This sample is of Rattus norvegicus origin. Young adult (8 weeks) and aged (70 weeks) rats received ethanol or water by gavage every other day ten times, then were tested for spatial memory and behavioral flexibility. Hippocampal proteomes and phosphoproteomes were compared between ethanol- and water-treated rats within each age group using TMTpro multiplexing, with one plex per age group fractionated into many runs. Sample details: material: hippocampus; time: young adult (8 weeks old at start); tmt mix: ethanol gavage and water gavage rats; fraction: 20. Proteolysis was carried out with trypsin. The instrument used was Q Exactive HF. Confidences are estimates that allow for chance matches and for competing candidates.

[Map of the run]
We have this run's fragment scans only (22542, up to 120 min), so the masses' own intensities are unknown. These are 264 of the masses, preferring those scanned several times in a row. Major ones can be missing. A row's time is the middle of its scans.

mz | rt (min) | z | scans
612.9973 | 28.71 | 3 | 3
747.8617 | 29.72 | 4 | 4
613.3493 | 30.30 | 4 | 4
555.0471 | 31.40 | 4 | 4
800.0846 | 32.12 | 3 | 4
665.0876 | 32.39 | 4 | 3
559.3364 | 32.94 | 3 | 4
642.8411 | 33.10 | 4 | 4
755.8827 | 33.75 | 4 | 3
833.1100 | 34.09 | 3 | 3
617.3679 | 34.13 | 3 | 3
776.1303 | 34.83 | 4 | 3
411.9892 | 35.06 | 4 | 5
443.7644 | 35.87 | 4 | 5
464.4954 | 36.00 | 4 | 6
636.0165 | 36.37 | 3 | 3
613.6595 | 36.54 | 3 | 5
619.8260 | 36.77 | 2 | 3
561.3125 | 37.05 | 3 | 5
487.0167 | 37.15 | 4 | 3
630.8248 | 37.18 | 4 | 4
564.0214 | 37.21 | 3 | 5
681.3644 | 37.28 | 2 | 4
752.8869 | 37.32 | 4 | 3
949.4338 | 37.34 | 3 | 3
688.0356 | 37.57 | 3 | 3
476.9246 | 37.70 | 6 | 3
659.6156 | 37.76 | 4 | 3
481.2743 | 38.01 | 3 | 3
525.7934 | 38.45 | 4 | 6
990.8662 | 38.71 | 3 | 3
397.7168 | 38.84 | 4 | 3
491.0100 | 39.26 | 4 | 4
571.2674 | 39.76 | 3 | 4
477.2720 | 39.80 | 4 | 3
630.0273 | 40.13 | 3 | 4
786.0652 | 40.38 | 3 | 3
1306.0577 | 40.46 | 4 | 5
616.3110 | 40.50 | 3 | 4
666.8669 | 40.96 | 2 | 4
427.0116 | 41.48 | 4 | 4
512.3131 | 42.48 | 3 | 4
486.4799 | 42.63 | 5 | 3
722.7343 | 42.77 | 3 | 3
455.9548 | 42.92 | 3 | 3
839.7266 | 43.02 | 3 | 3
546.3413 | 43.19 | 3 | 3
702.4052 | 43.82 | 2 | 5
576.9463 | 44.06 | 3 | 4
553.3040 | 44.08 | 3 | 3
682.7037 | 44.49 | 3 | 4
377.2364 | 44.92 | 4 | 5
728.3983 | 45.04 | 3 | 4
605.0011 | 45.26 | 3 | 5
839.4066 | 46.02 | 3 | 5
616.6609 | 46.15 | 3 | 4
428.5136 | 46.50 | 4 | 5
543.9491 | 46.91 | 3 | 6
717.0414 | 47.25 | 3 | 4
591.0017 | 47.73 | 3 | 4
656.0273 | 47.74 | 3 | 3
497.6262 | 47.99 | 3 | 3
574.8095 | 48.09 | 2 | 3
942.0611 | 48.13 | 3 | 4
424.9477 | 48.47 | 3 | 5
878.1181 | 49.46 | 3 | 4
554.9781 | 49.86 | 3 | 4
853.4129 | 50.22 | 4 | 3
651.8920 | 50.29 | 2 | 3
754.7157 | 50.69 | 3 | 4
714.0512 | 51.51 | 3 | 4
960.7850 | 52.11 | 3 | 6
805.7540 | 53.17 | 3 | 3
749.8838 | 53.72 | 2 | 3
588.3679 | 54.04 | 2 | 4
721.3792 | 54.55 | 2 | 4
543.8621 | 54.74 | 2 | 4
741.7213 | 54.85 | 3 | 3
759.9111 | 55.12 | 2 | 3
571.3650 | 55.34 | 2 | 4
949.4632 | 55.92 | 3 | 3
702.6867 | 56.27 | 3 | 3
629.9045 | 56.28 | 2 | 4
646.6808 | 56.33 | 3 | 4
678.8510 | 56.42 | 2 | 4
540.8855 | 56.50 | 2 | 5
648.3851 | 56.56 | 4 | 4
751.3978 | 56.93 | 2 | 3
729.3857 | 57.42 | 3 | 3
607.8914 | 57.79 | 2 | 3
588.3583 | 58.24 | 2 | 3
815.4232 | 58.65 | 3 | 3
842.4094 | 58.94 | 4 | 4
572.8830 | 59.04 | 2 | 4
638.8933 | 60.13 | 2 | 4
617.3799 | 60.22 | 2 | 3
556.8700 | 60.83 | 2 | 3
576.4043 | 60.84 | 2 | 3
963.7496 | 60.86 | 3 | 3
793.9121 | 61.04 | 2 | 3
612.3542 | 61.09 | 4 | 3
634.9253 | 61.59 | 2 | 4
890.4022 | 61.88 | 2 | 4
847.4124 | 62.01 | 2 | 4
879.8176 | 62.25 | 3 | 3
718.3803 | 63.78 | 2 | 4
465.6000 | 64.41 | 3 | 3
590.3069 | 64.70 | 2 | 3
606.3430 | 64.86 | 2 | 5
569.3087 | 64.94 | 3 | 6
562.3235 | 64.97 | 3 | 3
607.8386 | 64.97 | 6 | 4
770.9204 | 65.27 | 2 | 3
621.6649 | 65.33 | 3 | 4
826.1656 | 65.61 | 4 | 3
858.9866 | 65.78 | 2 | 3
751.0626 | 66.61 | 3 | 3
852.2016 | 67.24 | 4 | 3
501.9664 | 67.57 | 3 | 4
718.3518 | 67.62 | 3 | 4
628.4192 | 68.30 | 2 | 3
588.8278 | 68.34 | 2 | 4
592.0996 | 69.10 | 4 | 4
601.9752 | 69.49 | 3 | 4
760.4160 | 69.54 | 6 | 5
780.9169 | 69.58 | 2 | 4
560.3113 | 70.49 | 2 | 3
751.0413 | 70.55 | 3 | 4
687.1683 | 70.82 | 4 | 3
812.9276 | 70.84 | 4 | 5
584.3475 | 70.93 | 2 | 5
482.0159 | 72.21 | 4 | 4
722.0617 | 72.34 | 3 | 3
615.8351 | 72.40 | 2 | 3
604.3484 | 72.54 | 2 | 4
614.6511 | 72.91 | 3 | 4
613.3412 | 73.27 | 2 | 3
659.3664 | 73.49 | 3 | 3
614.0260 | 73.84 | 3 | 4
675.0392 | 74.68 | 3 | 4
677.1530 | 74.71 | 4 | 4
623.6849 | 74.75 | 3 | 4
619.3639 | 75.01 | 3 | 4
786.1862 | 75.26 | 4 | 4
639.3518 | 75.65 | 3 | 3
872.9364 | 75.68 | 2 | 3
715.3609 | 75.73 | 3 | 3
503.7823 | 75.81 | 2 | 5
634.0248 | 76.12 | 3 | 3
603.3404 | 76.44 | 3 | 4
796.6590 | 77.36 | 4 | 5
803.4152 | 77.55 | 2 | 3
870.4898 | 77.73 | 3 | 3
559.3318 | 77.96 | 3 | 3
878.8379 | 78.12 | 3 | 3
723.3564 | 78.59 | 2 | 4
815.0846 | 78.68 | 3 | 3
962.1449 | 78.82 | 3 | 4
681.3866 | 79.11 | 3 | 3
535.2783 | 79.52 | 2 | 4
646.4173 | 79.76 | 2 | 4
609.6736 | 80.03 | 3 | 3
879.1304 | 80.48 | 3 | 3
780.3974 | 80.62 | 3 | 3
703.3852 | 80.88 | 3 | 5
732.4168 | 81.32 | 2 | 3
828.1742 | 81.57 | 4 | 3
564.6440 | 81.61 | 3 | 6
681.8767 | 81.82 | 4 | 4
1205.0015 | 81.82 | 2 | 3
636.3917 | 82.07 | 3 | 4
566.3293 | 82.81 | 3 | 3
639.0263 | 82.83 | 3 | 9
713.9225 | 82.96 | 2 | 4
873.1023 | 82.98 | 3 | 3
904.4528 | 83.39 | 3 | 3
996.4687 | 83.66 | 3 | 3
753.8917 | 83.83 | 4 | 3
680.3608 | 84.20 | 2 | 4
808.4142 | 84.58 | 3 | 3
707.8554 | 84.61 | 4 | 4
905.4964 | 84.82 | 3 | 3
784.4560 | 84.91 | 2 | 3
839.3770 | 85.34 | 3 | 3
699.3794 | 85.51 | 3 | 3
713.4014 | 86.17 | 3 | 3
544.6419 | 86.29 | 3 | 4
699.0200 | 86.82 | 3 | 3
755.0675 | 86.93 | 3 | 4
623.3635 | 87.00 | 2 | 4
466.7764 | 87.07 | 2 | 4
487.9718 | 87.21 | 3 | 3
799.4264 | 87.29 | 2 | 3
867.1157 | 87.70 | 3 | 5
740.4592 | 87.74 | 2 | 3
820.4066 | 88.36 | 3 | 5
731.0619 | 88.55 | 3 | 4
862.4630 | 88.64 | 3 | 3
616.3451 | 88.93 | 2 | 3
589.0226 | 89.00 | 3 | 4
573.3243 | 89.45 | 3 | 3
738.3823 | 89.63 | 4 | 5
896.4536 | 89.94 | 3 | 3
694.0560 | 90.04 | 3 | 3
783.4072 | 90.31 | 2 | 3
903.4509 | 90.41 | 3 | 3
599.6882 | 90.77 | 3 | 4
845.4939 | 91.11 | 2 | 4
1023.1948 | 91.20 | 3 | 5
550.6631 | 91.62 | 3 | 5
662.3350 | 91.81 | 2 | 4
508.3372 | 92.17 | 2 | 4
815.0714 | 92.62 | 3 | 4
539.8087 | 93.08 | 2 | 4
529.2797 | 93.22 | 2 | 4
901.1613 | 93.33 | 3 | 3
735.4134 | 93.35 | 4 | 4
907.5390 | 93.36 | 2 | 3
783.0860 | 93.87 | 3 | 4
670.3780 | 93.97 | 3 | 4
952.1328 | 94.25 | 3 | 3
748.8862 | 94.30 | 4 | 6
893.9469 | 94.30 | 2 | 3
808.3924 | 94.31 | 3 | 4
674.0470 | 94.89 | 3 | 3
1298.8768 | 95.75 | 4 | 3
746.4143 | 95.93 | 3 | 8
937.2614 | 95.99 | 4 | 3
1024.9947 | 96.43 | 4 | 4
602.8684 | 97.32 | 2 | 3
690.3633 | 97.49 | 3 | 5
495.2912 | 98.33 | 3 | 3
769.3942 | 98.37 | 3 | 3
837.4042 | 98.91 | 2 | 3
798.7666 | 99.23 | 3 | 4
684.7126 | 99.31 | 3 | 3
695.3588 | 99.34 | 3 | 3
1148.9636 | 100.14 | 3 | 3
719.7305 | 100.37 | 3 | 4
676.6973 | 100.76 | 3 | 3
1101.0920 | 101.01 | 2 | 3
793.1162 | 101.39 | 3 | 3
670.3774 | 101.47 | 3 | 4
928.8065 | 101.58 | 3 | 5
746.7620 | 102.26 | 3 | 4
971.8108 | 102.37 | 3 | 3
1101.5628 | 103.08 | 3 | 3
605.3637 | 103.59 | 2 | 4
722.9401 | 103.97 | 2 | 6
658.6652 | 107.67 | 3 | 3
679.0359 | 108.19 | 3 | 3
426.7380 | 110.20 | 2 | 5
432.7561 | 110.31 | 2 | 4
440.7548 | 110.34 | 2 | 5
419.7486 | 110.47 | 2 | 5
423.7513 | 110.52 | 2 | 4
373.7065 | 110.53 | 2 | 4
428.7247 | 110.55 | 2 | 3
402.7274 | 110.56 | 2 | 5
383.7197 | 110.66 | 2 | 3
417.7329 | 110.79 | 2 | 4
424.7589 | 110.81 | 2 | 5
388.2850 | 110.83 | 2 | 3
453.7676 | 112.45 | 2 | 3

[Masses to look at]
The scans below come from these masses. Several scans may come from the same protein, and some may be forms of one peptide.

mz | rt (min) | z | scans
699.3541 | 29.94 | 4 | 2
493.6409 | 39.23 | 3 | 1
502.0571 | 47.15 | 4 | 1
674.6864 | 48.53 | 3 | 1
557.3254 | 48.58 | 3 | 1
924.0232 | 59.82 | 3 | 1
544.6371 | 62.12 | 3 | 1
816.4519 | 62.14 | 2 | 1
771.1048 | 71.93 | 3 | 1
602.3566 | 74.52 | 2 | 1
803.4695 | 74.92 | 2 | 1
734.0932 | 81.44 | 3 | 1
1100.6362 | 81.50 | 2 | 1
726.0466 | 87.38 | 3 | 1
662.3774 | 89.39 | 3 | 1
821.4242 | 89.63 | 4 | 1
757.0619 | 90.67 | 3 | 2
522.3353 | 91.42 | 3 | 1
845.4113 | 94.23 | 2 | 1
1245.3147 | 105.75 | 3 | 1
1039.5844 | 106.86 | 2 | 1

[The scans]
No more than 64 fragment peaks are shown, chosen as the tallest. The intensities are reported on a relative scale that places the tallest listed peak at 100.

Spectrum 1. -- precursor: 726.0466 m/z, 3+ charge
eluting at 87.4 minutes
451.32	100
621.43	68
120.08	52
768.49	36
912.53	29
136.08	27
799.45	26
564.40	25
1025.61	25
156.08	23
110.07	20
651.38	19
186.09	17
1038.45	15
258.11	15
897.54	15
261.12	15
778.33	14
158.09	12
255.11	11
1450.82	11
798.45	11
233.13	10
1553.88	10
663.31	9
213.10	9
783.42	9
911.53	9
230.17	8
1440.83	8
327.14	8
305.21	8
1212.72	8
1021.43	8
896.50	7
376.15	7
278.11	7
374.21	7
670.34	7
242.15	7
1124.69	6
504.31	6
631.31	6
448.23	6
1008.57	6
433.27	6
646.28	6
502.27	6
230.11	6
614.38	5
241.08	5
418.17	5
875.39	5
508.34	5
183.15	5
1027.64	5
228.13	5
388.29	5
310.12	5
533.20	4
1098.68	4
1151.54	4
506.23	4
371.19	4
Fragment assignments:
| m/z | ion |
|---|---|
| 120.08 | imm. F |
| 136.08 | imm. Y |
| 158.09 | a2 |
| 186.09 | b2 |
| 228.13 | int(NL) |
| 230.11 | int(QE-28) |
| 233.13 | int(PY-28) |
| 242.15 | int(IQ) |
| 255.11 | b3-18 |
| 258.11 | int(QE) |
| 261.12 | int(PY) |
| 278.11 | int(YN) |
| 305.21 | intact tag |
| 371.19 | int(IQE) |
| 374.21 | int(PYI) |
| 376.15 | int(DPY) |
| 418.17 | b4-18 |
| 451.32 | y1 |
| 502.27 | int(PYIQ) |
| 506.23 | int(YNLD) |
| 533.20 | b5-17 |
| 564.40 | y2 |
| 621.43 | y3 |
| 631.31 | int(PYIQE) |
| 646.28 | b6-17 |
| 651.38 | y8(2+) |
| 663.31 | b6 |
| 768.49 | y4 |
| 778.33 | b7 |
| 875.39 | b8 |
| 897.54 | y5 |
| 1008.57 | y6-17 |
| 1021.43 | b9-17 |
| 1038.45 | b9 |
| 1151.54 | b10 |
Candidates:
#1 NASYNLDPYIQEFGIK[TMTpro]	0.99
Source protein: Protein argonaute-1 (Ago1, A0A8I5Y871)

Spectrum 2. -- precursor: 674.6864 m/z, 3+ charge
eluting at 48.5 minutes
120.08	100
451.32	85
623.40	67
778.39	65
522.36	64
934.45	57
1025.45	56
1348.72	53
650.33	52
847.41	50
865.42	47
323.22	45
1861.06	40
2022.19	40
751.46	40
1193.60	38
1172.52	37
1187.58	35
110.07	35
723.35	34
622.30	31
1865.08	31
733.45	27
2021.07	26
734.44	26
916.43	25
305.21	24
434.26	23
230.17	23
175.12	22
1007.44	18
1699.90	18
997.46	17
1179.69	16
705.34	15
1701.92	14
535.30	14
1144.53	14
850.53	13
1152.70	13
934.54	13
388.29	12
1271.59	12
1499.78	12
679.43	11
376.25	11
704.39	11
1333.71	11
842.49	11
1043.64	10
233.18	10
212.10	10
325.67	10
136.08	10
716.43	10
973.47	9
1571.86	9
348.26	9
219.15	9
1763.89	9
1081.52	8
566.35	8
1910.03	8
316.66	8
Fragment assignments:
| m/z | ion |
|---|---|
| 120.08 | imm. F |
| 305.21 | intact tag |
| 434.26 | b1 |
| 451.32 | y1 |
| 522.36 | y2 |
| 535.30 | b2 |
| 623.40 | y3 |
| 650.33 | b3 |
| 733.45 | y4-18 |
| 734.44 | y4-17 |
| 751.46 | y4 |
| 778.39 | b4 |
| 847.41 | b5-18 |
| 850.53 | y5 |
| 865.42 | b5 |
| 997.46 | a6 |
| 1007.44 | b6-18 |
| 1025.45 | b6 |
| 1144.53 | a7 |
| 1172.52 | b7 |
| 1271.59 | b8 |
Candidates:
#1 [TMTpro]-ETDQSC[Carbamidomethyl]FVQTAK[TMTpro]	0.99
Source protein: RING-type E3 ubiquitin transferase (Trim36, F1LY63)

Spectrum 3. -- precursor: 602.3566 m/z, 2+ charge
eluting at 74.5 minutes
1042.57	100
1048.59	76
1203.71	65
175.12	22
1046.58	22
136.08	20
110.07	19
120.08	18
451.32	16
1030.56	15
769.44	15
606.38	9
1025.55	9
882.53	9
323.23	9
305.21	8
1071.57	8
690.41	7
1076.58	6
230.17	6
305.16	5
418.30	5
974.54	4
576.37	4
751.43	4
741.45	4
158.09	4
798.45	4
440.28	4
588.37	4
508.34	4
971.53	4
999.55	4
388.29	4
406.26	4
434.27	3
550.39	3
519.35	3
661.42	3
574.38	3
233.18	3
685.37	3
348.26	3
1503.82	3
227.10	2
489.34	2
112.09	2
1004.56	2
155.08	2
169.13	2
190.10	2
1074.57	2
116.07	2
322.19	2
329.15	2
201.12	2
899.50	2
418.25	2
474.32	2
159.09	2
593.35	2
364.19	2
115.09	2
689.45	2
Fragment assignments:
| m/z | ion |
|---|---|
| 112.09 | imm. R-17 |
| 120.08 | imm. F |
| 136.08 | imm. Y |
| 158.09 | y1-17 |
| 175.12 | y1 |
| 305.16 | y2-17 |
| 305.21 | intact tag |
| 322.19 | y2 |
| 364.19 | int(LSY) |
| 406.26 | b1 |
| 418.25 | y3-17 |
| 519.35 | b2 |
| 588.37 | b3-18 |
| 593.35 | parent-18(2+) |
| 606.38 | b3 |
| 685.37 | y5 |
| 741.45 | a4 |
| 751.43 | b4-18 |
| 769.44 | b4 |
| 798.45 | y6 |
| 882.53 | b5 |
| 1203.71 | parent |
Candidates:
#1 [TMTpro]-TLSYLFR	0.99
Source protein: NADH dehydrogenase [ubiquinone] iron-sulfur protein 8, mitochondrial (Ndufs8, A0A8I6AL00)

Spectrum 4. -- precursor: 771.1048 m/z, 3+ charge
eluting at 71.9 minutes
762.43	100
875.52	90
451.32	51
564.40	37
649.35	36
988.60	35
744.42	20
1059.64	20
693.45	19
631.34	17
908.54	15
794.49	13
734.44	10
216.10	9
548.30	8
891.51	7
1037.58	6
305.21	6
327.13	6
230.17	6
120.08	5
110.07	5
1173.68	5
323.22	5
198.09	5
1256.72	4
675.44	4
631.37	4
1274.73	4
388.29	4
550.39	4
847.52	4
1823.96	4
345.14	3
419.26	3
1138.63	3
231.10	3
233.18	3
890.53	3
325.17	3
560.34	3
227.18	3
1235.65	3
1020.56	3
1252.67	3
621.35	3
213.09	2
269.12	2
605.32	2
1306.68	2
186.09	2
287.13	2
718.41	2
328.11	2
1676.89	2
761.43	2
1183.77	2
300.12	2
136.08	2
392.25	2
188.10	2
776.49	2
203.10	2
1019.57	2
Fragment assignments:
| m/z | ion |
|---|---|
| 186.09 | int(AN) |
| 188.10 | int(NT-28) |
| 198.09 | int(NT-18) |
| 203.10 | int(ET-28) |
| 213.09 | int(ET-18) |
| 216.10 | int(NT) |
| 227.18 | int(II) |
| 231.10 | int(ET) |
| 269.12 | int(ANT-18) |
| 287.13 | int(ANT) |
| 305.21 | intact tag |
| 327.13 | int(NTE-18) |
| 345.14 | int(NTE) |
| 419.26 | b1 |
| 451.32 | y1 |
| 548.30 | b2 |
| 564.40 | y2 |
| 621.35 | a3 |
| 631.34 | b3-18 |
| 649.35 | b3 |
| 675.44 | y3-18 |
| 693.45 | y3 |
| 734.44 | a4 |
| 744.42 | b4-18 |
| 762.43 | b4 |
| 776.49 | y4-18 |
| 794.49 | y4 |
| 847.52 | a5 |
| 875.52 | b5 |
| 890.53 | y5-18 |
| 891.51 | y5-17 |
| 908.54 | y5 |
| 988.60 | b6 |
| 1019.57 | y6-18 |
| 1020.56 | y6-17 |
| 1037.58 | y6 |
| 1059.64 | b7 |
| 1138.63 | y7 |
| 1173.68 | b8 |
| 1235.65 | y8-17 |
| 1252.67 | y8 |
| 1256.72 | b9-18 |
| 1274.73 | b9 |
| 1306.68 | y9-17 |
Candidates:
#1 [TMTpro]-NETIILANTENTELK[TMTpro]	0.99
Source protein: Twinfilin-1 (Twf1, Q5RJR2)

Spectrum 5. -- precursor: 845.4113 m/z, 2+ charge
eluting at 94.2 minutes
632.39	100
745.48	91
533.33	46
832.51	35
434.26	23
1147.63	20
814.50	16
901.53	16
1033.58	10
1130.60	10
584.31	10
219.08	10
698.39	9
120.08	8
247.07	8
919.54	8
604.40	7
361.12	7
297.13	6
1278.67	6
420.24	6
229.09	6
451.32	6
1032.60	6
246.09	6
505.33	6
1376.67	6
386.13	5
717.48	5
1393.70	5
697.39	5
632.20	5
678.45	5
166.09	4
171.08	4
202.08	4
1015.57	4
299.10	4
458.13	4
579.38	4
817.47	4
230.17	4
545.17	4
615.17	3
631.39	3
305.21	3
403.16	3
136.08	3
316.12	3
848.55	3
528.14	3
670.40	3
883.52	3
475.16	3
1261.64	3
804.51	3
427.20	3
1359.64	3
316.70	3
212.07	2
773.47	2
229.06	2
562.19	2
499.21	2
Fragment assignments:
| m/z | ion |
|---|---|
| 120.08 | imm. F |
| 166.09 | y1 |
| 202.08 | int(SN) |
| 219.08 | int(MD-28) |
| 229.09 | int(NN) |
| 246.09 | int(NM) |
| 247.07 | int(MD) |
| 297.13 | y2 |
| 305.21 | intact tag |
| 316.12 | int(SNN) |
| 361.12 | int(NMD) |
| 403.16 | int(SSNN) |
| 434.26 | b1 |
| 475.16 | int(NNMD) |
| 505.33 | a2 |
| 533.33 | b2 |
| 604.40 | a3 |
| 632.39 | b3 |
| 717.48 | a4 |
| 745.48 | b4 |
| 804.51 | a5 |
| 814.50 | b5-18 |
| 832.51 | b5 |
| 901.53 | b6-18 |
| 919.54 | b6 |
| 1015.57 | b7-18 |
| 1033.58 | b7 |
| 1130.60 | b8-17 |
| 1147.63 | b8 |
| 1261.64 | b9-17 |
| 1278.67 | b9 |
| 1376.67 | b10-17 |
| 1393.70 | b10 |
Candidates:
#1 [TMTpro]-EVVLSSNNMDMF	0.99
Source protein: Prolow-density lipoprotein receptor-related protein 1 (Lrp1, G3V928)

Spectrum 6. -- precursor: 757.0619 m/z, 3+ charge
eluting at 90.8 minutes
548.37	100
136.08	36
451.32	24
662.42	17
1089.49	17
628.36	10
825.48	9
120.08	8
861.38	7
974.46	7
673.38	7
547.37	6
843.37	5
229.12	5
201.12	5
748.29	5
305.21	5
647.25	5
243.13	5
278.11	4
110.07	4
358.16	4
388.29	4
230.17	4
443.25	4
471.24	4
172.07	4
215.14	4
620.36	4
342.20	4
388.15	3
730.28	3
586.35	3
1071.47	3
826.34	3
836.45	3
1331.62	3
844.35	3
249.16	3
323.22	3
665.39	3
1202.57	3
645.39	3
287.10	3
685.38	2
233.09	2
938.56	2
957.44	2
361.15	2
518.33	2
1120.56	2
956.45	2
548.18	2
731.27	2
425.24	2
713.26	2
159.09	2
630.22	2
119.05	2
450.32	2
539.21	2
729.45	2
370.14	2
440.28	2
Fragment assignments:
| m/z | ion |
|---|---|
| 136.08 | imm. Y |
| 172.07 | b2 |
| 201.12 | int(VT) |
| 215.14 | int(TL) |
| 229.12 | int(LD) |
| 243.13 | int(LE) |
| 278.11 | int(YN) |
| 287.10 | b3 |
| 305.21 | intact tag |
| 342.20 | int(LLD) |
| 358.16 | int(DLE) |
| 361.15 | int(TC[Carbamidomethyl]V) |
| 370.14 | b4-18 |
| 388.15 | b4 |
| 443.25 | int(TLLD) |
| 451.32 | y1 |
| 471.24 | int(LDLE) |
| 548.18 | b5 |
| 548.37 | y2 |
| 630.22 | b6-17 |
| 645.39 | y3-17 |
| 647.25 | b6 |
| 662.42 | y3 |
| 730.28 | b7-18 |
| 731.27 | b7-17 |
| 748.29 | b7 |
| 825.48 | y4 |
| 843.37 | b8-18 |
| 844.35 | b8-17 |
| 861.38 | b8 |
| 938.56 | y5 |
| 956.45 | b9-18 |
| 957.44 | b9-17 |
| 974.46 | b9 |
| 1071.47 | b10-18 |
| 1089.49 | b10 |
| 1202.57 | b11 |
| 1331.62 | b12 |
Candidates:
#1 NGDTC[Carbamidomethyl]VTLLDLELYNPK[TMTpro]	0.99
Source protein: Prolow-density lipoprotein receptor-related protein 1 (Lrp1, G3V928)

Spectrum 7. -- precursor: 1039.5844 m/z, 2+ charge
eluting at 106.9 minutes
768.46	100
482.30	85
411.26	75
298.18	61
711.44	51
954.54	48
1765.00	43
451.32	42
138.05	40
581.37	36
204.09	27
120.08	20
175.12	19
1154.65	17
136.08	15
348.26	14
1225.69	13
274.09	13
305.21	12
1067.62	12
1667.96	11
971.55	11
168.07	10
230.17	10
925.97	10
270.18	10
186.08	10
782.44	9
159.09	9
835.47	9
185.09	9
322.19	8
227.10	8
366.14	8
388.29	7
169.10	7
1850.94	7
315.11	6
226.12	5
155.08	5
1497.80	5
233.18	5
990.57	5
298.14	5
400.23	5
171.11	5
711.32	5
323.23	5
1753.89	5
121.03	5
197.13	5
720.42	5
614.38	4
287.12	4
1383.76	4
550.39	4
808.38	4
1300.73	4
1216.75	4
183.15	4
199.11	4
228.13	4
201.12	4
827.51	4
Fragment assignments:
| m/z | ion |
|---|---|
| 136.08 | imm. Y |
| 155.08 | int(GP) |
| 159.09 | imm. W |
| 171.11 | int(AV) |
| 185.09 | b2 |
| 201.12 | int(SL) |
| 270.18 | a3 |
| 298.18 | b3 |
| 305.21 | intact tag |
| 411.26 | b4 |
| 451.32 | y1 |
| 482.30 | b5 |
| 581.37 | b6 |
| 614.38 | y2 |
| 711.44 | y3 |
| 768.46 | y4 |
| 782.44 | b8 |
| 835.47 | b9-18 |
| 954.54 | y5 |
| 1067.62 | y6 |
| 1154.65 | y7 |
| 1225.69 | y8 |
| 1383.76 | y10 |
| 1497.80 | y11 |
Candidates:
#1 [Acetyl]-AALLAVNSAASLWGPYK[TMTpro]	0.99
Source protein: Nucleoporin 205kDa (Predicted) (Nup205, A6IEN8)

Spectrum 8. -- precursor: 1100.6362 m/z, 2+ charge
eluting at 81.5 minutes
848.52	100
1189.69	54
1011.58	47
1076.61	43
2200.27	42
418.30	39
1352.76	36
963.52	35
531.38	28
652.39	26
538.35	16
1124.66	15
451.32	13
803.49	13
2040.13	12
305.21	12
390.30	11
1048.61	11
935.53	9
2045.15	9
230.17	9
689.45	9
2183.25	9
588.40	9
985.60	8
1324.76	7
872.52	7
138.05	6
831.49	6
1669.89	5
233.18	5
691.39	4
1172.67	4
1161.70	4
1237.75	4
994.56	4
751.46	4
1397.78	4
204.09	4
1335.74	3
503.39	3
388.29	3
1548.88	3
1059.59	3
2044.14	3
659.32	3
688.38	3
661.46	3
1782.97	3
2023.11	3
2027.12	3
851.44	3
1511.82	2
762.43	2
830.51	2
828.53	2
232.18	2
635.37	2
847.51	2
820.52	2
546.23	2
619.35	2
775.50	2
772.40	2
Fragment assignments:
| m/z | ion |
|---|---|
| 305.21 | intact tag |
| 390.30 | a1 |
| 418.30 | b1 |
| 451.32 | y1 |
| 503.39 | a2 |
| 531.38 | b2 |
| 538.35 | y2 |
| 588.40 | b3 |
| 635.37 | y3-17 |
| 652.39 | y3 |
| 661.46 | a4 |
| 689.45 | b4 |
| 751.46 | y4 |
| 775.50 | a5 |
| 803.49 | b5 |
| 830.51 | y5-18 |
| 831.49 | y5-17 |
| 848.52 | y5 |
| 935.53 | a6 |
| 963.52 | b6 |
| 994.56 | y6-17 |
| 1011.58 | y6 |
| 1048.61 | a7 |
| 1059.59 | b7-17 |
| 1076.61 | b7 |
| 1124.66 | y7 |
| 1161.70 | a8 |
| 1172.67 | b8-17 |
| 1189.69 | b8 |
| 1237.75 | y8 |
| 1324.76 | a9 |
| 1335.74 | b9-17 |
| 1352.76 | b9 |
| 1397.78 | y9 |
| 1511.82 | y10 |
| 1548.88 | b11 |
| 1669.89 | y12 |
| 1782.97 | y13 |
| 2200.27 | parent |
Candidates:
#1 [TMTpro]-LIGTNC[Carbamidomethyl]IIYPVNSK[TMTpro]	0.99
Source protein: (E3-independent) E2 ubiquitin-conjugating enzyme (Ube2o, A0A8I6A0W6)

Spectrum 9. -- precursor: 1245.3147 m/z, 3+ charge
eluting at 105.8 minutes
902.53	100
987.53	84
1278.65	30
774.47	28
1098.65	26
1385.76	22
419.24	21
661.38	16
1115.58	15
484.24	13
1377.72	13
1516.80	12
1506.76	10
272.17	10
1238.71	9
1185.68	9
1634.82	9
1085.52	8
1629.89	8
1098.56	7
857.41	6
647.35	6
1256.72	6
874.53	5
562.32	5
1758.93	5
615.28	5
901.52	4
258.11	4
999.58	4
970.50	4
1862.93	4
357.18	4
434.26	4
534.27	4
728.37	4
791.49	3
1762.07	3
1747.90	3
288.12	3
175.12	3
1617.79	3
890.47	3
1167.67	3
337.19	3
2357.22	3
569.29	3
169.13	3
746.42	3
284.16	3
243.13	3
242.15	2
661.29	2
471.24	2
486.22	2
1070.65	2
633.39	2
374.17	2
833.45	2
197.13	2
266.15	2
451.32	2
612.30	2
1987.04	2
Fragment assignments:
| m/z | ion |
|---|---|
| 169.13 | int(PV-28) |
| 175.12 | y1 |
| 197.13 | int(PV) |
| 242.15 | int(LQ) |
| 243.13 | int(LE) |
| 258.11 | int(QE) |
| 266.15 | int(PVS-18) |
| 272.17 | y2 |
| 284.16 | int(PVS) |
| 288.12 | int(SAE) |
| 357.18 | int(DIQ) |
| 374.17 | int(EML) |
| 419.24 | y3 |
| 434.26 | b1 |
| 471.24 | int(LELD) |
| 484.24 | int(PVSAE) |
| 486.22 | int(DIQE) |
| 534.27 | y4 |
| 562.32 | b2 |
| 569.29 | int(PGSVLD) |
| 615.28 | int(PVSAEM) |
| 633.39 | a3 |
| 647.35 | y5 |
| 661.38 | b3 |
| 746.42 | y6 |
| 774.47 | b4 |
| 833.45 | y7 |
| 874.53 | a5 |
| 890.47 | y8 |
| 902.53 | b5 |
| 970.50 | y9-17 |
| 987.53 | y9 |
| 999.58 | b6 |
| 1070.65 | a7 |
| 1098.56 | y10-17 |
| 1098.65 | b7 |
| 1115.58 | y10 |
| 1167.67 | b8-18 |
| 1185.68 | b8 |
| 1238.71 | b9-18 |
| 1256.72 | b9 |
| 1278.65 | y11 |
| 1377.72 | y12 |
| 1385.76 | b10 |
| 1506.76 | y13 |
| 1516.80 | b11 |
| 1617.79 | y14-17 |
| 1629.89 | b12 |
| 1634.82 | y14 |
| 1747.90 | y15 |
| 1758.93 | b13 |
| 1862.93 | y16 |
| 1987.04 | b15 |
| 2357.22 | b18 |
Candidates:
#1 [TMTpro]-EQVLQPVSAEMLELDIQEVYQPGSVLDFPR	0.99
Source protein: Guanine nucleotide-binding protein-like 1 (Gnl1, Q6MG06)

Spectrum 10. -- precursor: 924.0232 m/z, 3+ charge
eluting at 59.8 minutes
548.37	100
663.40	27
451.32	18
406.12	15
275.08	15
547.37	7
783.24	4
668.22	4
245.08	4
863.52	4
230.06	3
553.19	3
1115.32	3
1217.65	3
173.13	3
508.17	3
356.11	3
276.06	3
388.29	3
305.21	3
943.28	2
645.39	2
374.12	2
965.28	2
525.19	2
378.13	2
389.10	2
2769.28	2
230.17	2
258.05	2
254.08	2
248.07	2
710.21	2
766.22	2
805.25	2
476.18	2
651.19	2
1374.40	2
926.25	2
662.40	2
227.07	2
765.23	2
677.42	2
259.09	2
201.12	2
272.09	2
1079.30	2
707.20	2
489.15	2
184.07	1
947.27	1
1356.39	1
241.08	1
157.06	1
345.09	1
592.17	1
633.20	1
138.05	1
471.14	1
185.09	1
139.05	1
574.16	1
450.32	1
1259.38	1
Fragment assignments:
| m/z | ion |
|---|---|
| 173.13 | int(SI-28) |
| 201.12 | int(SI) |
| 227.07 | int(DE-18) |
| 230.06 | int(C[Carbamidomethyl]S-18) |
| 245.08 | int(DE) |
| 248.07 | int(C[Carbamidomethyl]S) |
| 258.05 | b2-17 |
| 275.08 | b2 |
| 276.06 | int(DC[Carbamidomethyl]) |
| 305.21 | intact tag |
| 356.11 | int(DEE-18) |
| 374.12 | int(DEE) |
| 378.13 | a3 |
| 389.10 | b3-17 |
| 406.12 | b3 |
| 451.32 | y1 |
| 476.18 | int(DC[Carbamidomethyl]SI) |
| 489.15 | int(DEED) |
| 525.19 | a4 |
| 548.37 | y2 |
| 553.19 | b4 |
| 645.39 | y3-18 |
| 651.19 | b5-17 |
| 663.40 | y3 |
| 668.22 | b5 |
| 765.23 | b6-18 |
| 766.22 | b6-17 |
| 783.24 | b6 |
| 863.52 | y5 |
| 926.25 | b7-17 |
| 943.28 | b7 |
| 1115.32 | b9 |
| 1259.38 | b11 |
| 1356.39 | b12-18 |
| 1374.40 | b12 |
Candidates:
#1 C[Carbamidomethyl]NMFDDC[Carbamidomethyl]GDGSDEEDC[Carbamidomethyl]SIDPK[TMTpro]	0.99
Source protein: Prolow-density lipoprotein receptor-related protein 1 (Lrp1, G3V928)

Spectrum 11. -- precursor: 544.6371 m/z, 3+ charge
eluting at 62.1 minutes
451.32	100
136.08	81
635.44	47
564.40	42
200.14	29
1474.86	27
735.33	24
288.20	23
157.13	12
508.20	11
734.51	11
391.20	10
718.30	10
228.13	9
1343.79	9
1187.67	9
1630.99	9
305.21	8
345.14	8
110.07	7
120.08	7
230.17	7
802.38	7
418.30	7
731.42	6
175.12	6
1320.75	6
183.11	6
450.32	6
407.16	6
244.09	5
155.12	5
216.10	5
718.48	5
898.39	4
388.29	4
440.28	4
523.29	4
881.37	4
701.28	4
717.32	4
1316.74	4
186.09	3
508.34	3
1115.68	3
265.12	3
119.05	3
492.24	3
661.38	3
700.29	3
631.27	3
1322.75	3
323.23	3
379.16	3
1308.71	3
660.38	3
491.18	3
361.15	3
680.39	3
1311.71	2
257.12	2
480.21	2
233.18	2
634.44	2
Fragment assignments:
| m/z | ion |
|---|---|
| 136.08 | imm. Y |
| 200.14 | a2 |
| 216.10 | int(TN) |
| 228.13 | b2 |
| 244.09 | int(NE) |
| 265.12 | int(YT) |
| 305.21 | intact tag |
| 345.14 | int(TNE) |
| 361.15 | int(YTN-18) |
| 379.16 | int(YTN) |
| 391.20 | b3 |
| 407.16 | int(NEY) |
| 451.32 | y1 |
| 492.24 | b4 |
| 508.20 | int(YTNE) |
| 564.40 | y2 |
| 635.44 | y3 |
| 717.32 | b6-18 |
| 718.30 | b6-17 |
| 734.51 | y4 |
| 735.33 | b6 |
| 881.37 | b7-17 |
| 898.39 | b7 |
Candidates:
#1 NLYTNEYVAIK[TMTpro]	0.99
Source protein: Casein kinase I isoform gamma-1 (Csnk1g1, Q62761) (or a close relative)

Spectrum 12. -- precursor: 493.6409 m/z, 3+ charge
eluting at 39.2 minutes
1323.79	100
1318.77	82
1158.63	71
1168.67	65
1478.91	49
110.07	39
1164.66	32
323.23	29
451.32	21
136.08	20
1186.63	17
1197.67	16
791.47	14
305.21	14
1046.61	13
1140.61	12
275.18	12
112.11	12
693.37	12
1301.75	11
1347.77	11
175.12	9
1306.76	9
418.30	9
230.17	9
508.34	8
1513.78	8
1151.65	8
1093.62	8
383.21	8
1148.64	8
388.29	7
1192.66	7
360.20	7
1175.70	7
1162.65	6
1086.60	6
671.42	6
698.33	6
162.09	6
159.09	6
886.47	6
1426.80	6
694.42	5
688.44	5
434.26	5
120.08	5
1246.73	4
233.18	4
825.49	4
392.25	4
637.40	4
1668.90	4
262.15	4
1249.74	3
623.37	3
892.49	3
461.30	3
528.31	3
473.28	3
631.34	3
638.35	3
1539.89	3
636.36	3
Fragment assignments:
| m/z | ion |
|---|---|
| 159.09 | imm. W |
| 305.21 | intact tag |
| 418.30 | b1 |
| 451.32 | y1 |
| 637.40 | y2 |
| 671.42 | b3-17 |
| 688.44 | b3 |
| 694.42 | y3 |
| 791.47 | y4 |
| 825.49 | b5-17 |
| 1478.91 | parent |
Candidates:
#1 [TMTpro]-INRPGWK[TMTpro]	0.90
Source protein: RING-type E3 ubiquitin transferase (Trim36, F1LY63)

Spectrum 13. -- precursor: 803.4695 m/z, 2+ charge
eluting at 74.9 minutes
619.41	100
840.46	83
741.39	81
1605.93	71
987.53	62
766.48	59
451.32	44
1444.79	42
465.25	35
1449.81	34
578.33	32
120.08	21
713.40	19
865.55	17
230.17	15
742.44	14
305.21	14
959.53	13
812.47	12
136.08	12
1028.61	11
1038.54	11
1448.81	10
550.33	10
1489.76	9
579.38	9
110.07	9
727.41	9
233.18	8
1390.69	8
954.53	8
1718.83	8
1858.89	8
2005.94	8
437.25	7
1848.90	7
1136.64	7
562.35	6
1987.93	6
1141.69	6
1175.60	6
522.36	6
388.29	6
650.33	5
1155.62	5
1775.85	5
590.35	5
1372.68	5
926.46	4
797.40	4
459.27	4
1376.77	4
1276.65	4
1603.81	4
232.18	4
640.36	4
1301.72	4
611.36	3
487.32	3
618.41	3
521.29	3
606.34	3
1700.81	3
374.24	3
Fragment assignments:
| m/z | ion |
|---|---|
| 120.08 | imm. F |
| 136.08 | imm. Y |
| 305.21 | intact tag |
| 437.25 | a1 |
| 451.32 | y1 |
| 465.25 | b1 |
| 522.36 | y2 |
| 550.33 | a2 |
| 578.33 | b2 |
| 619.41 | y3 |
| 713.40 | a3 |
| 741.39 | b3 |
| 766.48 | y4 |
| 812.47 | a4 |
| 840.46 | b4 |
| 865.55 | y5 |
| 959.53 | a5 |
| 987.53 | b5 |
| 1028.61 | y6 |
| 1141.69 | y7 |
| 1155.62 | b7 |
| 1605.93 | parent |
Candidates:
#1 [TMTpro]-C[Carbamidomethyl]LYVFPAK[TMTpro]	0.99
Source protein: (E3-independent) E2 ubiquitin-conjugating enzyme (Ube2o, A0A8I6A0W6)

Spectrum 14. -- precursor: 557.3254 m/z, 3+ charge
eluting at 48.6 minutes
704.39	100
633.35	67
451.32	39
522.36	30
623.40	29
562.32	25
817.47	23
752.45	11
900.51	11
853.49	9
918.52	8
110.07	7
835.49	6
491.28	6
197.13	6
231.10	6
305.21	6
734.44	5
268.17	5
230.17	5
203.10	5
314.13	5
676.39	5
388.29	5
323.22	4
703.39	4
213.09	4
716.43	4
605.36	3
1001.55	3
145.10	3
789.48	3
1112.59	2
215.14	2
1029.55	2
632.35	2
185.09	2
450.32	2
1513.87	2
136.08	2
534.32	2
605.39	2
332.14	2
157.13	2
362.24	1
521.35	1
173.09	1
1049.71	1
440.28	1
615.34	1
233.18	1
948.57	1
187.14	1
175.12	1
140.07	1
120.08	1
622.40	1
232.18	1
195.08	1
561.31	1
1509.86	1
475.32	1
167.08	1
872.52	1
Fragment assignments:
| m/z | ion |
|---|---|
| 145.10 | int(TA-28) |
| 173.09 | int(TA) |
| 187.14 | int(LT-28) |
| 197.13 | int(LT-18) |
| 203.10 | int(TE-28) |
| 213.09 | int(TE-18) |
| 215.14 | int(LT) |
| 231.10 | int(TE) |
| 305.21 | intact tag |
| 314.13 | int(TET-18) |
| 332.14 | int(TET) |
| 362.24 | b1 |
| 451.32 | y1 |
| 491.28 | b2 |
| 522.36 | y2 |
| 534.32 | a3 |
| 562.32 | b3 |
| 605.36 | a4 |
| 605.39 | y3-18 |
| 615.34 | b4-18 |
| 623.40 | y3 |
| 633.35 | b4 |
| 676.39 | a5 |
| 704.39 | b5 |
| 734.44 | y4-18 |
| 752.45 | y4 |
| 789.48 | a6 |
| 817.47 | b6 |
| 835.49 | y5-18 |
| 853.49 | y5 |
| 900.51 | b7-18 |
| 918.52 | b7 |
| 948.57 | y6-18 |
| 1029.55 | b8-18 |
Candidates:
#1 [TMTpro]-GEAAALTETAK[TMTpro]	0.99
Source protein: ATP-binding cassette subfamily C member 4 (Abcc4, F1M3J4)

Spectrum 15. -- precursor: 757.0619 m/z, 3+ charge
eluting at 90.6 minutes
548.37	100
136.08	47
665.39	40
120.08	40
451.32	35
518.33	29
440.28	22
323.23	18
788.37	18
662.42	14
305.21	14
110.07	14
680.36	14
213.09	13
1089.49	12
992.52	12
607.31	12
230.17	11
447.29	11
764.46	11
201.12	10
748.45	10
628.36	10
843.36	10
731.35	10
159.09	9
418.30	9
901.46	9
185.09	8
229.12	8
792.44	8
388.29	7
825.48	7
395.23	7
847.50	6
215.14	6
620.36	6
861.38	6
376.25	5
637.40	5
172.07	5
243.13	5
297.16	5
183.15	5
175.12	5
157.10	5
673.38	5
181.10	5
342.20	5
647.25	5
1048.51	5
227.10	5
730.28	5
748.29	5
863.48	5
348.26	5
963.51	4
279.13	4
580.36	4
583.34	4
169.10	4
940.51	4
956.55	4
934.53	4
The same precursor as scan 6 and at about the same time. Recurring here: that scan's b6, b7, b8, b10, y1, y2, y3 and y4.
Fragment assignments:
| m/z | ion |
|---|---|
| 136.08 | imm. Y |
| 172.07 | b2 |
| 305.21 | intact tag |
| 342.20 | int(LLD) |
| 451.32 | y1 |
| 548.37 | y2 |
| 647.25 | b6 |
| 662.42 | y3 |
| 730.28 | b7-18 |
| 748.29 | b7 |
| 825.48 | y4 |
| 843.36 | b8-18 |
| 861.38 | b8 |
| 1089.49 | b10 |
Candidates:
#1 NGDTC[Carbamidomethyl]VTLLDLELYNPK[TMTpro]	0.99
Source protein: Prolow-density lipoprotein receptor-related protein 1 (Lrp1, G3V928)

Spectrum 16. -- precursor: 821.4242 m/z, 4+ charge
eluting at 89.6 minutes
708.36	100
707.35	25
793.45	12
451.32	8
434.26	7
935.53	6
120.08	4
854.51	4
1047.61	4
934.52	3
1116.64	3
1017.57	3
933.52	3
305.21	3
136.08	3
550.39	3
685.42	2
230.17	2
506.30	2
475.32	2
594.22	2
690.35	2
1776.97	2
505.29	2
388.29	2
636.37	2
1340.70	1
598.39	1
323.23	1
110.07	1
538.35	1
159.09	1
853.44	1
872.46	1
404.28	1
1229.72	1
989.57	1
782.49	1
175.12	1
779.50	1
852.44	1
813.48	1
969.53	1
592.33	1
Fragment assignments:
| m/z | ion |
|---|---|
| 120.08 | imm. F |
| 175.12 | y1 |
| 305.21 | intact tag |
| 404.28 | b1 |
| 475.32 | b2 |
| 854.51 | b6 |
| 872.46 | y7 |
| 969.53 | b7 |
| 1340.70 | y12 |
Candidates:
#1 [TMTpro]-VAPPNADLEQGFQDGVPNASVIMQVPER	0.90
Source protein: Mitochondrial fission factor (Mff, A0A0G2K2M2)

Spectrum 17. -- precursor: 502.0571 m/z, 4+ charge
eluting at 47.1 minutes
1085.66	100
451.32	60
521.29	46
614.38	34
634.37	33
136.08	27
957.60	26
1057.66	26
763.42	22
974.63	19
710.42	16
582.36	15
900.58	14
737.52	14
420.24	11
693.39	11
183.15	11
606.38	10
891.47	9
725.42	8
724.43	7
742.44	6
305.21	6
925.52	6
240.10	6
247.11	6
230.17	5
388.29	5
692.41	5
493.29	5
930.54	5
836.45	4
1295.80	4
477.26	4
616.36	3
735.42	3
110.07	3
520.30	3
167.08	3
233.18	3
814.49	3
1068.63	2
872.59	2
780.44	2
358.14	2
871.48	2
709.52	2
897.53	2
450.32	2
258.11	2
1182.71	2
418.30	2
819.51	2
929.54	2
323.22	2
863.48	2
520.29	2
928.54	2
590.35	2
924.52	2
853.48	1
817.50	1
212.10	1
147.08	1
Fragment assignments:
| m/z | ion |
|---|---|
| 136.08 | imm. Y |
| 305.21 | intact tag |
| 451.32 | y1 |
| 582.36 | y2 |
| 692.41 | y3-18 |
| 693.39 | y3-17 |
| 709.52 | a1 |
| 710.42 | y3 |
| 737.52 | b1 |
| 872.59 | a2 |
| 900.58 | b2 |
| 957.60 | b3 |
| 1057.66 | a4 |
| 1068.63 | b4-17 |
| 1085.66 | b4 |
| 1182.71 | b5 |
| 1295.80 | b6 |
Candidates:
#1 [TMTpro]-K[TMTpro]YGQPIQMK[TMTpro]	0.99
Source protein: Heat shock 70 kDa protein 4L (Hspa4l, F7F2F3)

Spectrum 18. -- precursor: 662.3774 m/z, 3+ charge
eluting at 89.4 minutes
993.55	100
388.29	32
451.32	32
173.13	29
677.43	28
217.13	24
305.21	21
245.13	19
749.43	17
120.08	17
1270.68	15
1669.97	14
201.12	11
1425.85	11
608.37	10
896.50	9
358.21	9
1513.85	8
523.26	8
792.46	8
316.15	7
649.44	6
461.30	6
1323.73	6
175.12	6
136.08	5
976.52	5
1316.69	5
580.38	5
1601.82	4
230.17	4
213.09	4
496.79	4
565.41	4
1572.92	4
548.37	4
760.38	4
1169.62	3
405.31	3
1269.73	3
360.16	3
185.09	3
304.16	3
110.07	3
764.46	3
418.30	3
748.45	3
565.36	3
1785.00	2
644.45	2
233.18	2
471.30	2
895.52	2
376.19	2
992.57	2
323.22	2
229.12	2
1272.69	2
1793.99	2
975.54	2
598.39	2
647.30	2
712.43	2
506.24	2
Fragment assignments:
| m/z | ion |
|---|---|
| 120.08 | imm. F |
| 173.13 | a2 |
| 175.12 | y1 |
| 185.09 | int(DP-28) |
| 201.12 | b2 |
| 213.09 | int(DP) |
| 217.13 | int(PF-28) |
| 229.12 | int(LD) |
| 245.13 | int(PF) |
| 305.21 | intact tag |
| 316.15 | b3 |
| 358.21 | int(PFI) |
| 360.16 | int(DPF) |
| 376.19 | y3 |
| 471.30 | int(PFII) |
| 496.79 | b6(2+) |
| 506.24 | y4-17 |
| 523.26 | y4 |
| 580.38 | int(FK[TMTpro]) |
| 677.43 | int(PFK[TMTpro]) |
| 749.43 | y6 |
| 792.46 | int(DPFK[TMTpro]) |
| 896.50 | y7 |
| 975.54 | b6-17 |
| 976.52 | y8-17 |
| 992.57 | b6 |
| 993.55 | y8 |
| 1425.85 | y9 |
| 1572.92 | y10 |
| 1669.97 | y11 |
| 1785.00 | y12 |
| 1793.99 | b13-17 |
Candidates:
#1 SLDPFK[TMTpro]PFIIFSNR	0.99
Source protein: Prolow-density lipoprotein receptor-related protein 1 (Lrp1, G3V928)

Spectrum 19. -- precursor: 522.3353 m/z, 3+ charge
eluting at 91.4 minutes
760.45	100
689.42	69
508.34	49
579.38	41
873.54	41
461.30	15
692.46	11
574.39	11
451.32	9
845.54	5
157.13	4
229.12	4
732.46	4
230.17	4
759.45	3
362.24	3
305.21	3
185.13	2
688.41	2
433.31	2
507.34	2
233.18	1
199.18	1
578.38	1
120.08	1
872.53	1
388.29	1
Fragment assignments:
| m/z | ion |
|---|---|
| 157.13 | int(AL-28) |
| 185.13 | int(AL) |
| 229.12 | int(LD) |
| 305.21 | intact tag |
| 362.24 | b1 |
| 433.31 | a2 |
| 451.32 | y1 |
| 461.30 | b2 |
| 508.34 | y2 |
| 574.39 | b3 |
| 579.38 | y3 |
| 689.42 | b4 |
| 692.46 | y4 |
| 732.46 | a5 |
| 760.45 | b5 |
| 845.54 | a6 |
| 873.54 | b6 |
Candidates:
#1 [TMTpro]-GVLDALLAGK[TMTpro]	0.99
Source protein: Microtubule-associated protein 1S (Map1s, P0C5W1)

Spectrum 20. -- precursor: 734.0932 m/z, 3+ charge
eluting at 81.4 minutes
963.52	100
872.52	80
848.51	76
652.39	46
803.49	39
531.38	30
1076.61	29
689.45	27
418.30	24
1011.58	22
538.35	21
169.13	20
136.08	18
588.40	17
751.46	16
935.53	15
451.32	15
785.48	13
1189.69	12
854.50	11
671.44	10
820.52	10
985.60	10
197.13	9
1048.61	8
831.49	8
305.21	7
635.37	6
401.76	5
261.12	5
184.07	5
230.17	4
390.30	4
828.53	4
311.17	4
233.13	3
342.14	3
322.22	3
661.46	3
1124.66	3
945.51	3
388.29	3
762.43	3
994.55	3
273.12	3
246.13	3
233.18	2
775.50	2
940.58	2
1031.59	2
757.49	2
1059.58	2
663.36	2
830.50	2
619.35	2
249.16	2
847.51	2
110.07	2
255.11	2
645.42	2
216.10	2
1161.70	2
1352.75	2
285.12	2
The same neutral mass as scan 8, in a different charge state and at about the same time. The peaks in common include scan 8's b9, y1, y2, y3, y4, y5, y6 and y7.
Fragment assignments:
| m/z | ion |
|---|---|
| 136.08 | imm. Y |
| 169.13 | int(PV-28) |
| 197.13 | int(PV) |
| 216.10 | int(TN) |
| 233.13 | int(YP-28) |
| 255.11 | int(GTN-18) |
| 261.12 | int(YP) |
| 273.12 | int(GTN) |
| 305.21 | intact tag |
| 311.17 | int(PVN) |
| 390.30 | a1 |
| 418.30 | b1 |
| 451.32 | y1 |
| 531.38 | b2 |
| 538.35 | y2 |
| 588.40 | b3 |
| 635.37 | y3-17 |
| 652.39 | y3 |
| 661.46 | a4 |
| 671.44 | b4-18 |
| 689.45 | b4 |
| 751.46 | y4 |
| 775.50 | a5 |
| 785.48 | b5-18 |
| 803.49 | b5 |
| 830.50 | y5-18 |
| 831.49 | y5-17 |
| 848.51 | y5 |
| 935.53 | a6 |
| 945.51 | b6-18 |
| 963.52 | b6 |
| 994.55 | y6-17 |
| 1011.58 | y6 |
| 1048.61 | a7 |
| 1059.58 | b7-17 |
| 1076.61 | b7 |
| 1124.66 | y7 |
| 1161.70 | a8 |
| 1189.69 | b8 |
| 1352.75 | b9 |
Candidates:
#1 [TMTpro]-LIGTNC[Carbamidomethyl]IIYPVNSK[TMTpro]	0.99
Source protein: (E3-independent) E2 ubiquitin-conjugating enzyme (Ube2o, A0A8I6A0W6)

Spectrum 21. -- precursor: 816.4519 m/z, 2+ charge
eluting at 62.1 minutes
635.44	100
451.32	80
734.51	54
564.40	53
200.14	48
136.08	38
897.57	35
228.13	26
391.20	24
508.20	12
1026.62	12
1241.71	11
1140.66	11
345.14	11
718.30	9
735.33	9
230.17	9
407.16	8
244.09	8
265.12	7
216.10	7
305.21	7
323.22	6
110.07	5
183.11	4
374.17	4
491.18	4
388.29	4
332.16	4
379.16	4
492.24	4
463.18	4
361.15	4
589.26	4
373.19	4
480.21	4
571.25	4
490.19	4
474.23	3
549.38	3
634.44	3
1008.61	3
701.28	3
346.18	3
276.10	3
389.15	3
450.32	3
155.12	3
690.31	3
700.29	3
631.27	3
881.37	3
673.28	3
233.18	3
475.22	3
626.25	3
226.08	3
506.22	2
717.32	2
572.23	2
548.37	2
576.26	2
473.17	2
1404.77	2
Same neutral mass as scan 11, at another charge and at about the same time. Shared peaks include scan 11's b2, b3, b4, b6, y1, y2, y3 and y4.
Fragment assignments:
| m/z | ion |
|---|---|
| 136.08 | imm. Y |
| 200.14 | a2 |
| 216.10 | int(TN) |
| 226.08 | int(NE-18) |
| 228.13 | b2 |
| 244.09 | int(NE) |
| 265.12 | int(YT) |
| 305.21 | intact tag |
| 345.14 | int(TNE) |
| 361.15 | int(YTN-18) |
| 373.19 | b3-18 |
| 374.17 | b3-17 |
| 379.16 | int(YTN) |
| 389.15 | int(NEY-18) |
| 391.20 | b3 |
| 407.16 | int(NEY) |
| 451.32 | y1 |
| 474.23 | b4-18 |
| 475.22 | b4-17 |
| 492.24 | b4 |
| 506.22 | int(NEYV) |
| 508.20 | int(YTNE) |
| 564.40 | y2 |
| 589.26 | b5-17 |
| 635.44 | y3 |
| 717.32 | b6-18 |
| 718.30 | b6-17 |
| 734.51 | y4 |
| 735.33 | b6 |
| 881.37 | b7-17 |
| 897.57 | y5 |
| 1008.61 | y6-18 |
| 1026.62 | y6 |
| 1140.66 | y7 |
| 1241.71 | y8 |
| 1404.77 | y9 |
Candidates:
#1 NLYTNEYVAIK[TMTpro]	0.99
Source protein: Casein kinase I isoform gamma-1 (Csnk1g1, Q62761) (or a close relative)

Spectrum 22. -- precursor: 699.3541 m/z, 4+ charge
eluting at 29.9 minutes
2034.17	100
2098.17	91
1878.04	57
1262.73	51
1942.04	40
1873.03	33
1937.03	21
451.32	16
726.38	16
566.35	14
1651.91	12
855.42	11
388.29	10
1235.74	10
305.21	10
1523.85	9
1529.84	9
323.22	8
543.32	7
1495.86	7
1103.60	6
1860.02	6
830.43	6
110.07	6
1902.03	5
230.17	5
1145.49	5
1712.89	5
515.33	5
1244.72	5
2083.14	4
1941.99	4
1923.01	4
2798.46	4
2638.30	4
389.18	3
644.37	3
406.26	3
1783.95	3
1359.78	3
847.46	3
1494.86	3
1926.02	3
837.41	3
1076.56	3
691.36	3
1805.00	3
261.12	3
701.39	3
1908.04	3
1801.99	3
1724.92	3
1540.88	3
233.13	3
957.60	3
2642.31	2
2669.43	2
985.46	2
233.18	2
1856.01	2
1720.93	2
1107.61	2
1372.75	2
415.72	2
Fragment assignments:
| m/z | ion |
|---|---|
| 110.07 | imm. H |
| 305.21 | intact tag |
| 389.18 | int(PYQ) |
| 406.26 | b1 |
| 415.72 | b5(2+) |
| 451.32 | y1 |
| 515.33 | a2 |
| 543.32 | b2 |
| 566.35 | y2 |
| 644.37 | b3 |
| 701.39 | b4 |
| 726.38 | y3 |
| 830.43 | b5 |
| 837.41 | y4-18 |
| 855.42 | y4 |
| 1244.72 | b6-18 |
| 1262.73 | b6 |
| 1359.78 | b7 |
Candidates:
#1 [TMTpro]-THTGEK[TMTpro]PYQC[Carbamidomethyl]EEC[Carbamidomethyl]DK[TMTpro]	0.99
Source protein: Zinc finger protein 22 (Znf22, Q9ERU2)

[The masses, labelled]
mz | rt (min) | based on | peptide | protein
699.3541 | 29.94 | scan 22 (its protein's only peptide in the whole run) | [TMTpro]-THTGEK[TMTpro]PYQC[Carbamidomethyl]EEC[Carbamidomethyl]DK[TMTpro] | Znf22 (rests on one peptide)
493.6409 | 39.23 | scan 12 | [TMTpro]-INRPGWK[TMTpro] | Trim36
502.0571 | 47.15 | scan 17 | [TMTpro]-K[TMTpro]YGQPIQMK[TMTpro] | Hspa4l
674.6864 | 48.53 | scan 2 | [TMTpro]-ETDQSC[Carbamidomethyl]FVQTAK[TMTpro] | Trim36
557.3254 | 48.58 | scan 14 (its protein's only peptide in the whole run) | [TMTpro]-GEAAALTETAK[TMTpro] | Abcc4 (rests on one peptide)
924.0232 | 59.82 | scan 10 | C[Carbamidomethyl]NMFDDC[Carbamidomethyl]GDGSDEEDC[Carbamidomethyl]SIDPK[TMTpro] | Lrp1
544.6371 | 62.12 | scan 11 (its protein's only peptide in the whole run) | NLYTNEYVAIK[TMTpro] | Csnk1g1 (or a close relative) (rests on one peptide)
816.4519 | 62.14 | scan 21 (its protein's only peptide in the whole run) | NLYTNEYVAIK[TMTpro] | Csnk1g1 (or a close relative) (rests on one peptide)
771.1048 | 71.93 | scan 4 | [TMTpro]-NETIILANTENTELK[TMTpro] | Twf1
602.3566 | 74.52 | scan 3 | [TMTpro]-TLSYLFR | Ndufs8
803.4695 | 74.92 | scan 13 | [TMTpro]-C[Carbamidomethyl]LYVFPAK[TMTpro] | Ube2o
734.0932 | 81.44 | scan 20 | [TMTpro]-LIGTNC[Carbamidomethyl]IIYPVNSK[TMTpro] | Ube2o
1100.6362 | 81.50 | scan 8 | [TMTpro]-LIGTNC[Carbamidomethyl]IIYPVNSK[TMTpro] | Ube2o
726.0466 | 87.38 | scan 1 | NASYNLDPYIQEFGIK[TMTpro] | Ago1
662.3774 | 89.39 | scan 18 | SLDPFK[TMTpro]PFIIFSNR | Lrp1
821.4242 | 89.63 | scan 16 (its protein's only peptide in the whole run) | [TMTpro]-VAPPNADLEQGFQDGVPNASVIMQVPER | Mff (rests on one peptide)
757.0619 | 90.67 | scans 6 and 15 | NGDTC[Carbamidomethyl]VTLLDLELYNPK[TMTpro] | Lrp1
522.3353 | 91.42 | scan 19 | [TMTpro]-GVLDALLAGK[TMTpro] | Map1s
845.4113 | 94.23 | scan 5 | [TMTpro]-EVVLSSNNMDMF | Lrp1
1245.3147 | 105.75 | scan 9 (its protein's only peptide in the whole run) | [TMTpro]-EQVLQPVSAEMLELDIQEVYQPGSVLDFPR | Gnl1 (rests on one peptide)
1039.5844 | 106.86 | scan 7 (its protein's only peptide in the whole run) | [Acetyl]-AALLAVNSAASLWGPYK[TMTpro] | Nup205 (rests on one peptide)

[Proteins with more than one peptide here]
- Scans 2 and 12: 2 peptides of RING-type E3 ubiquitin transferase (Trim36, F1LY63). These scans cover residues 96-102 and 358-369 of its 729 residues.
- Scans 5, 6, 10, 15 and 18: 4 peptides of Prolow-density lipoprotein receptor-related protein 1 (Lrp1, G3V928). These scans cover residues 311-327, 1264-1277, 2089-2100 and 3762-3782 of its 4545 residues.
- Scans 8, 13 and 20: 2 peptides of (E3-independent) E2 ubiquitin-conjugating enzyme (Ube2o, A0A8I6A0W6). These scans cover residues 175-188 and 351-358 of its 1291 residues.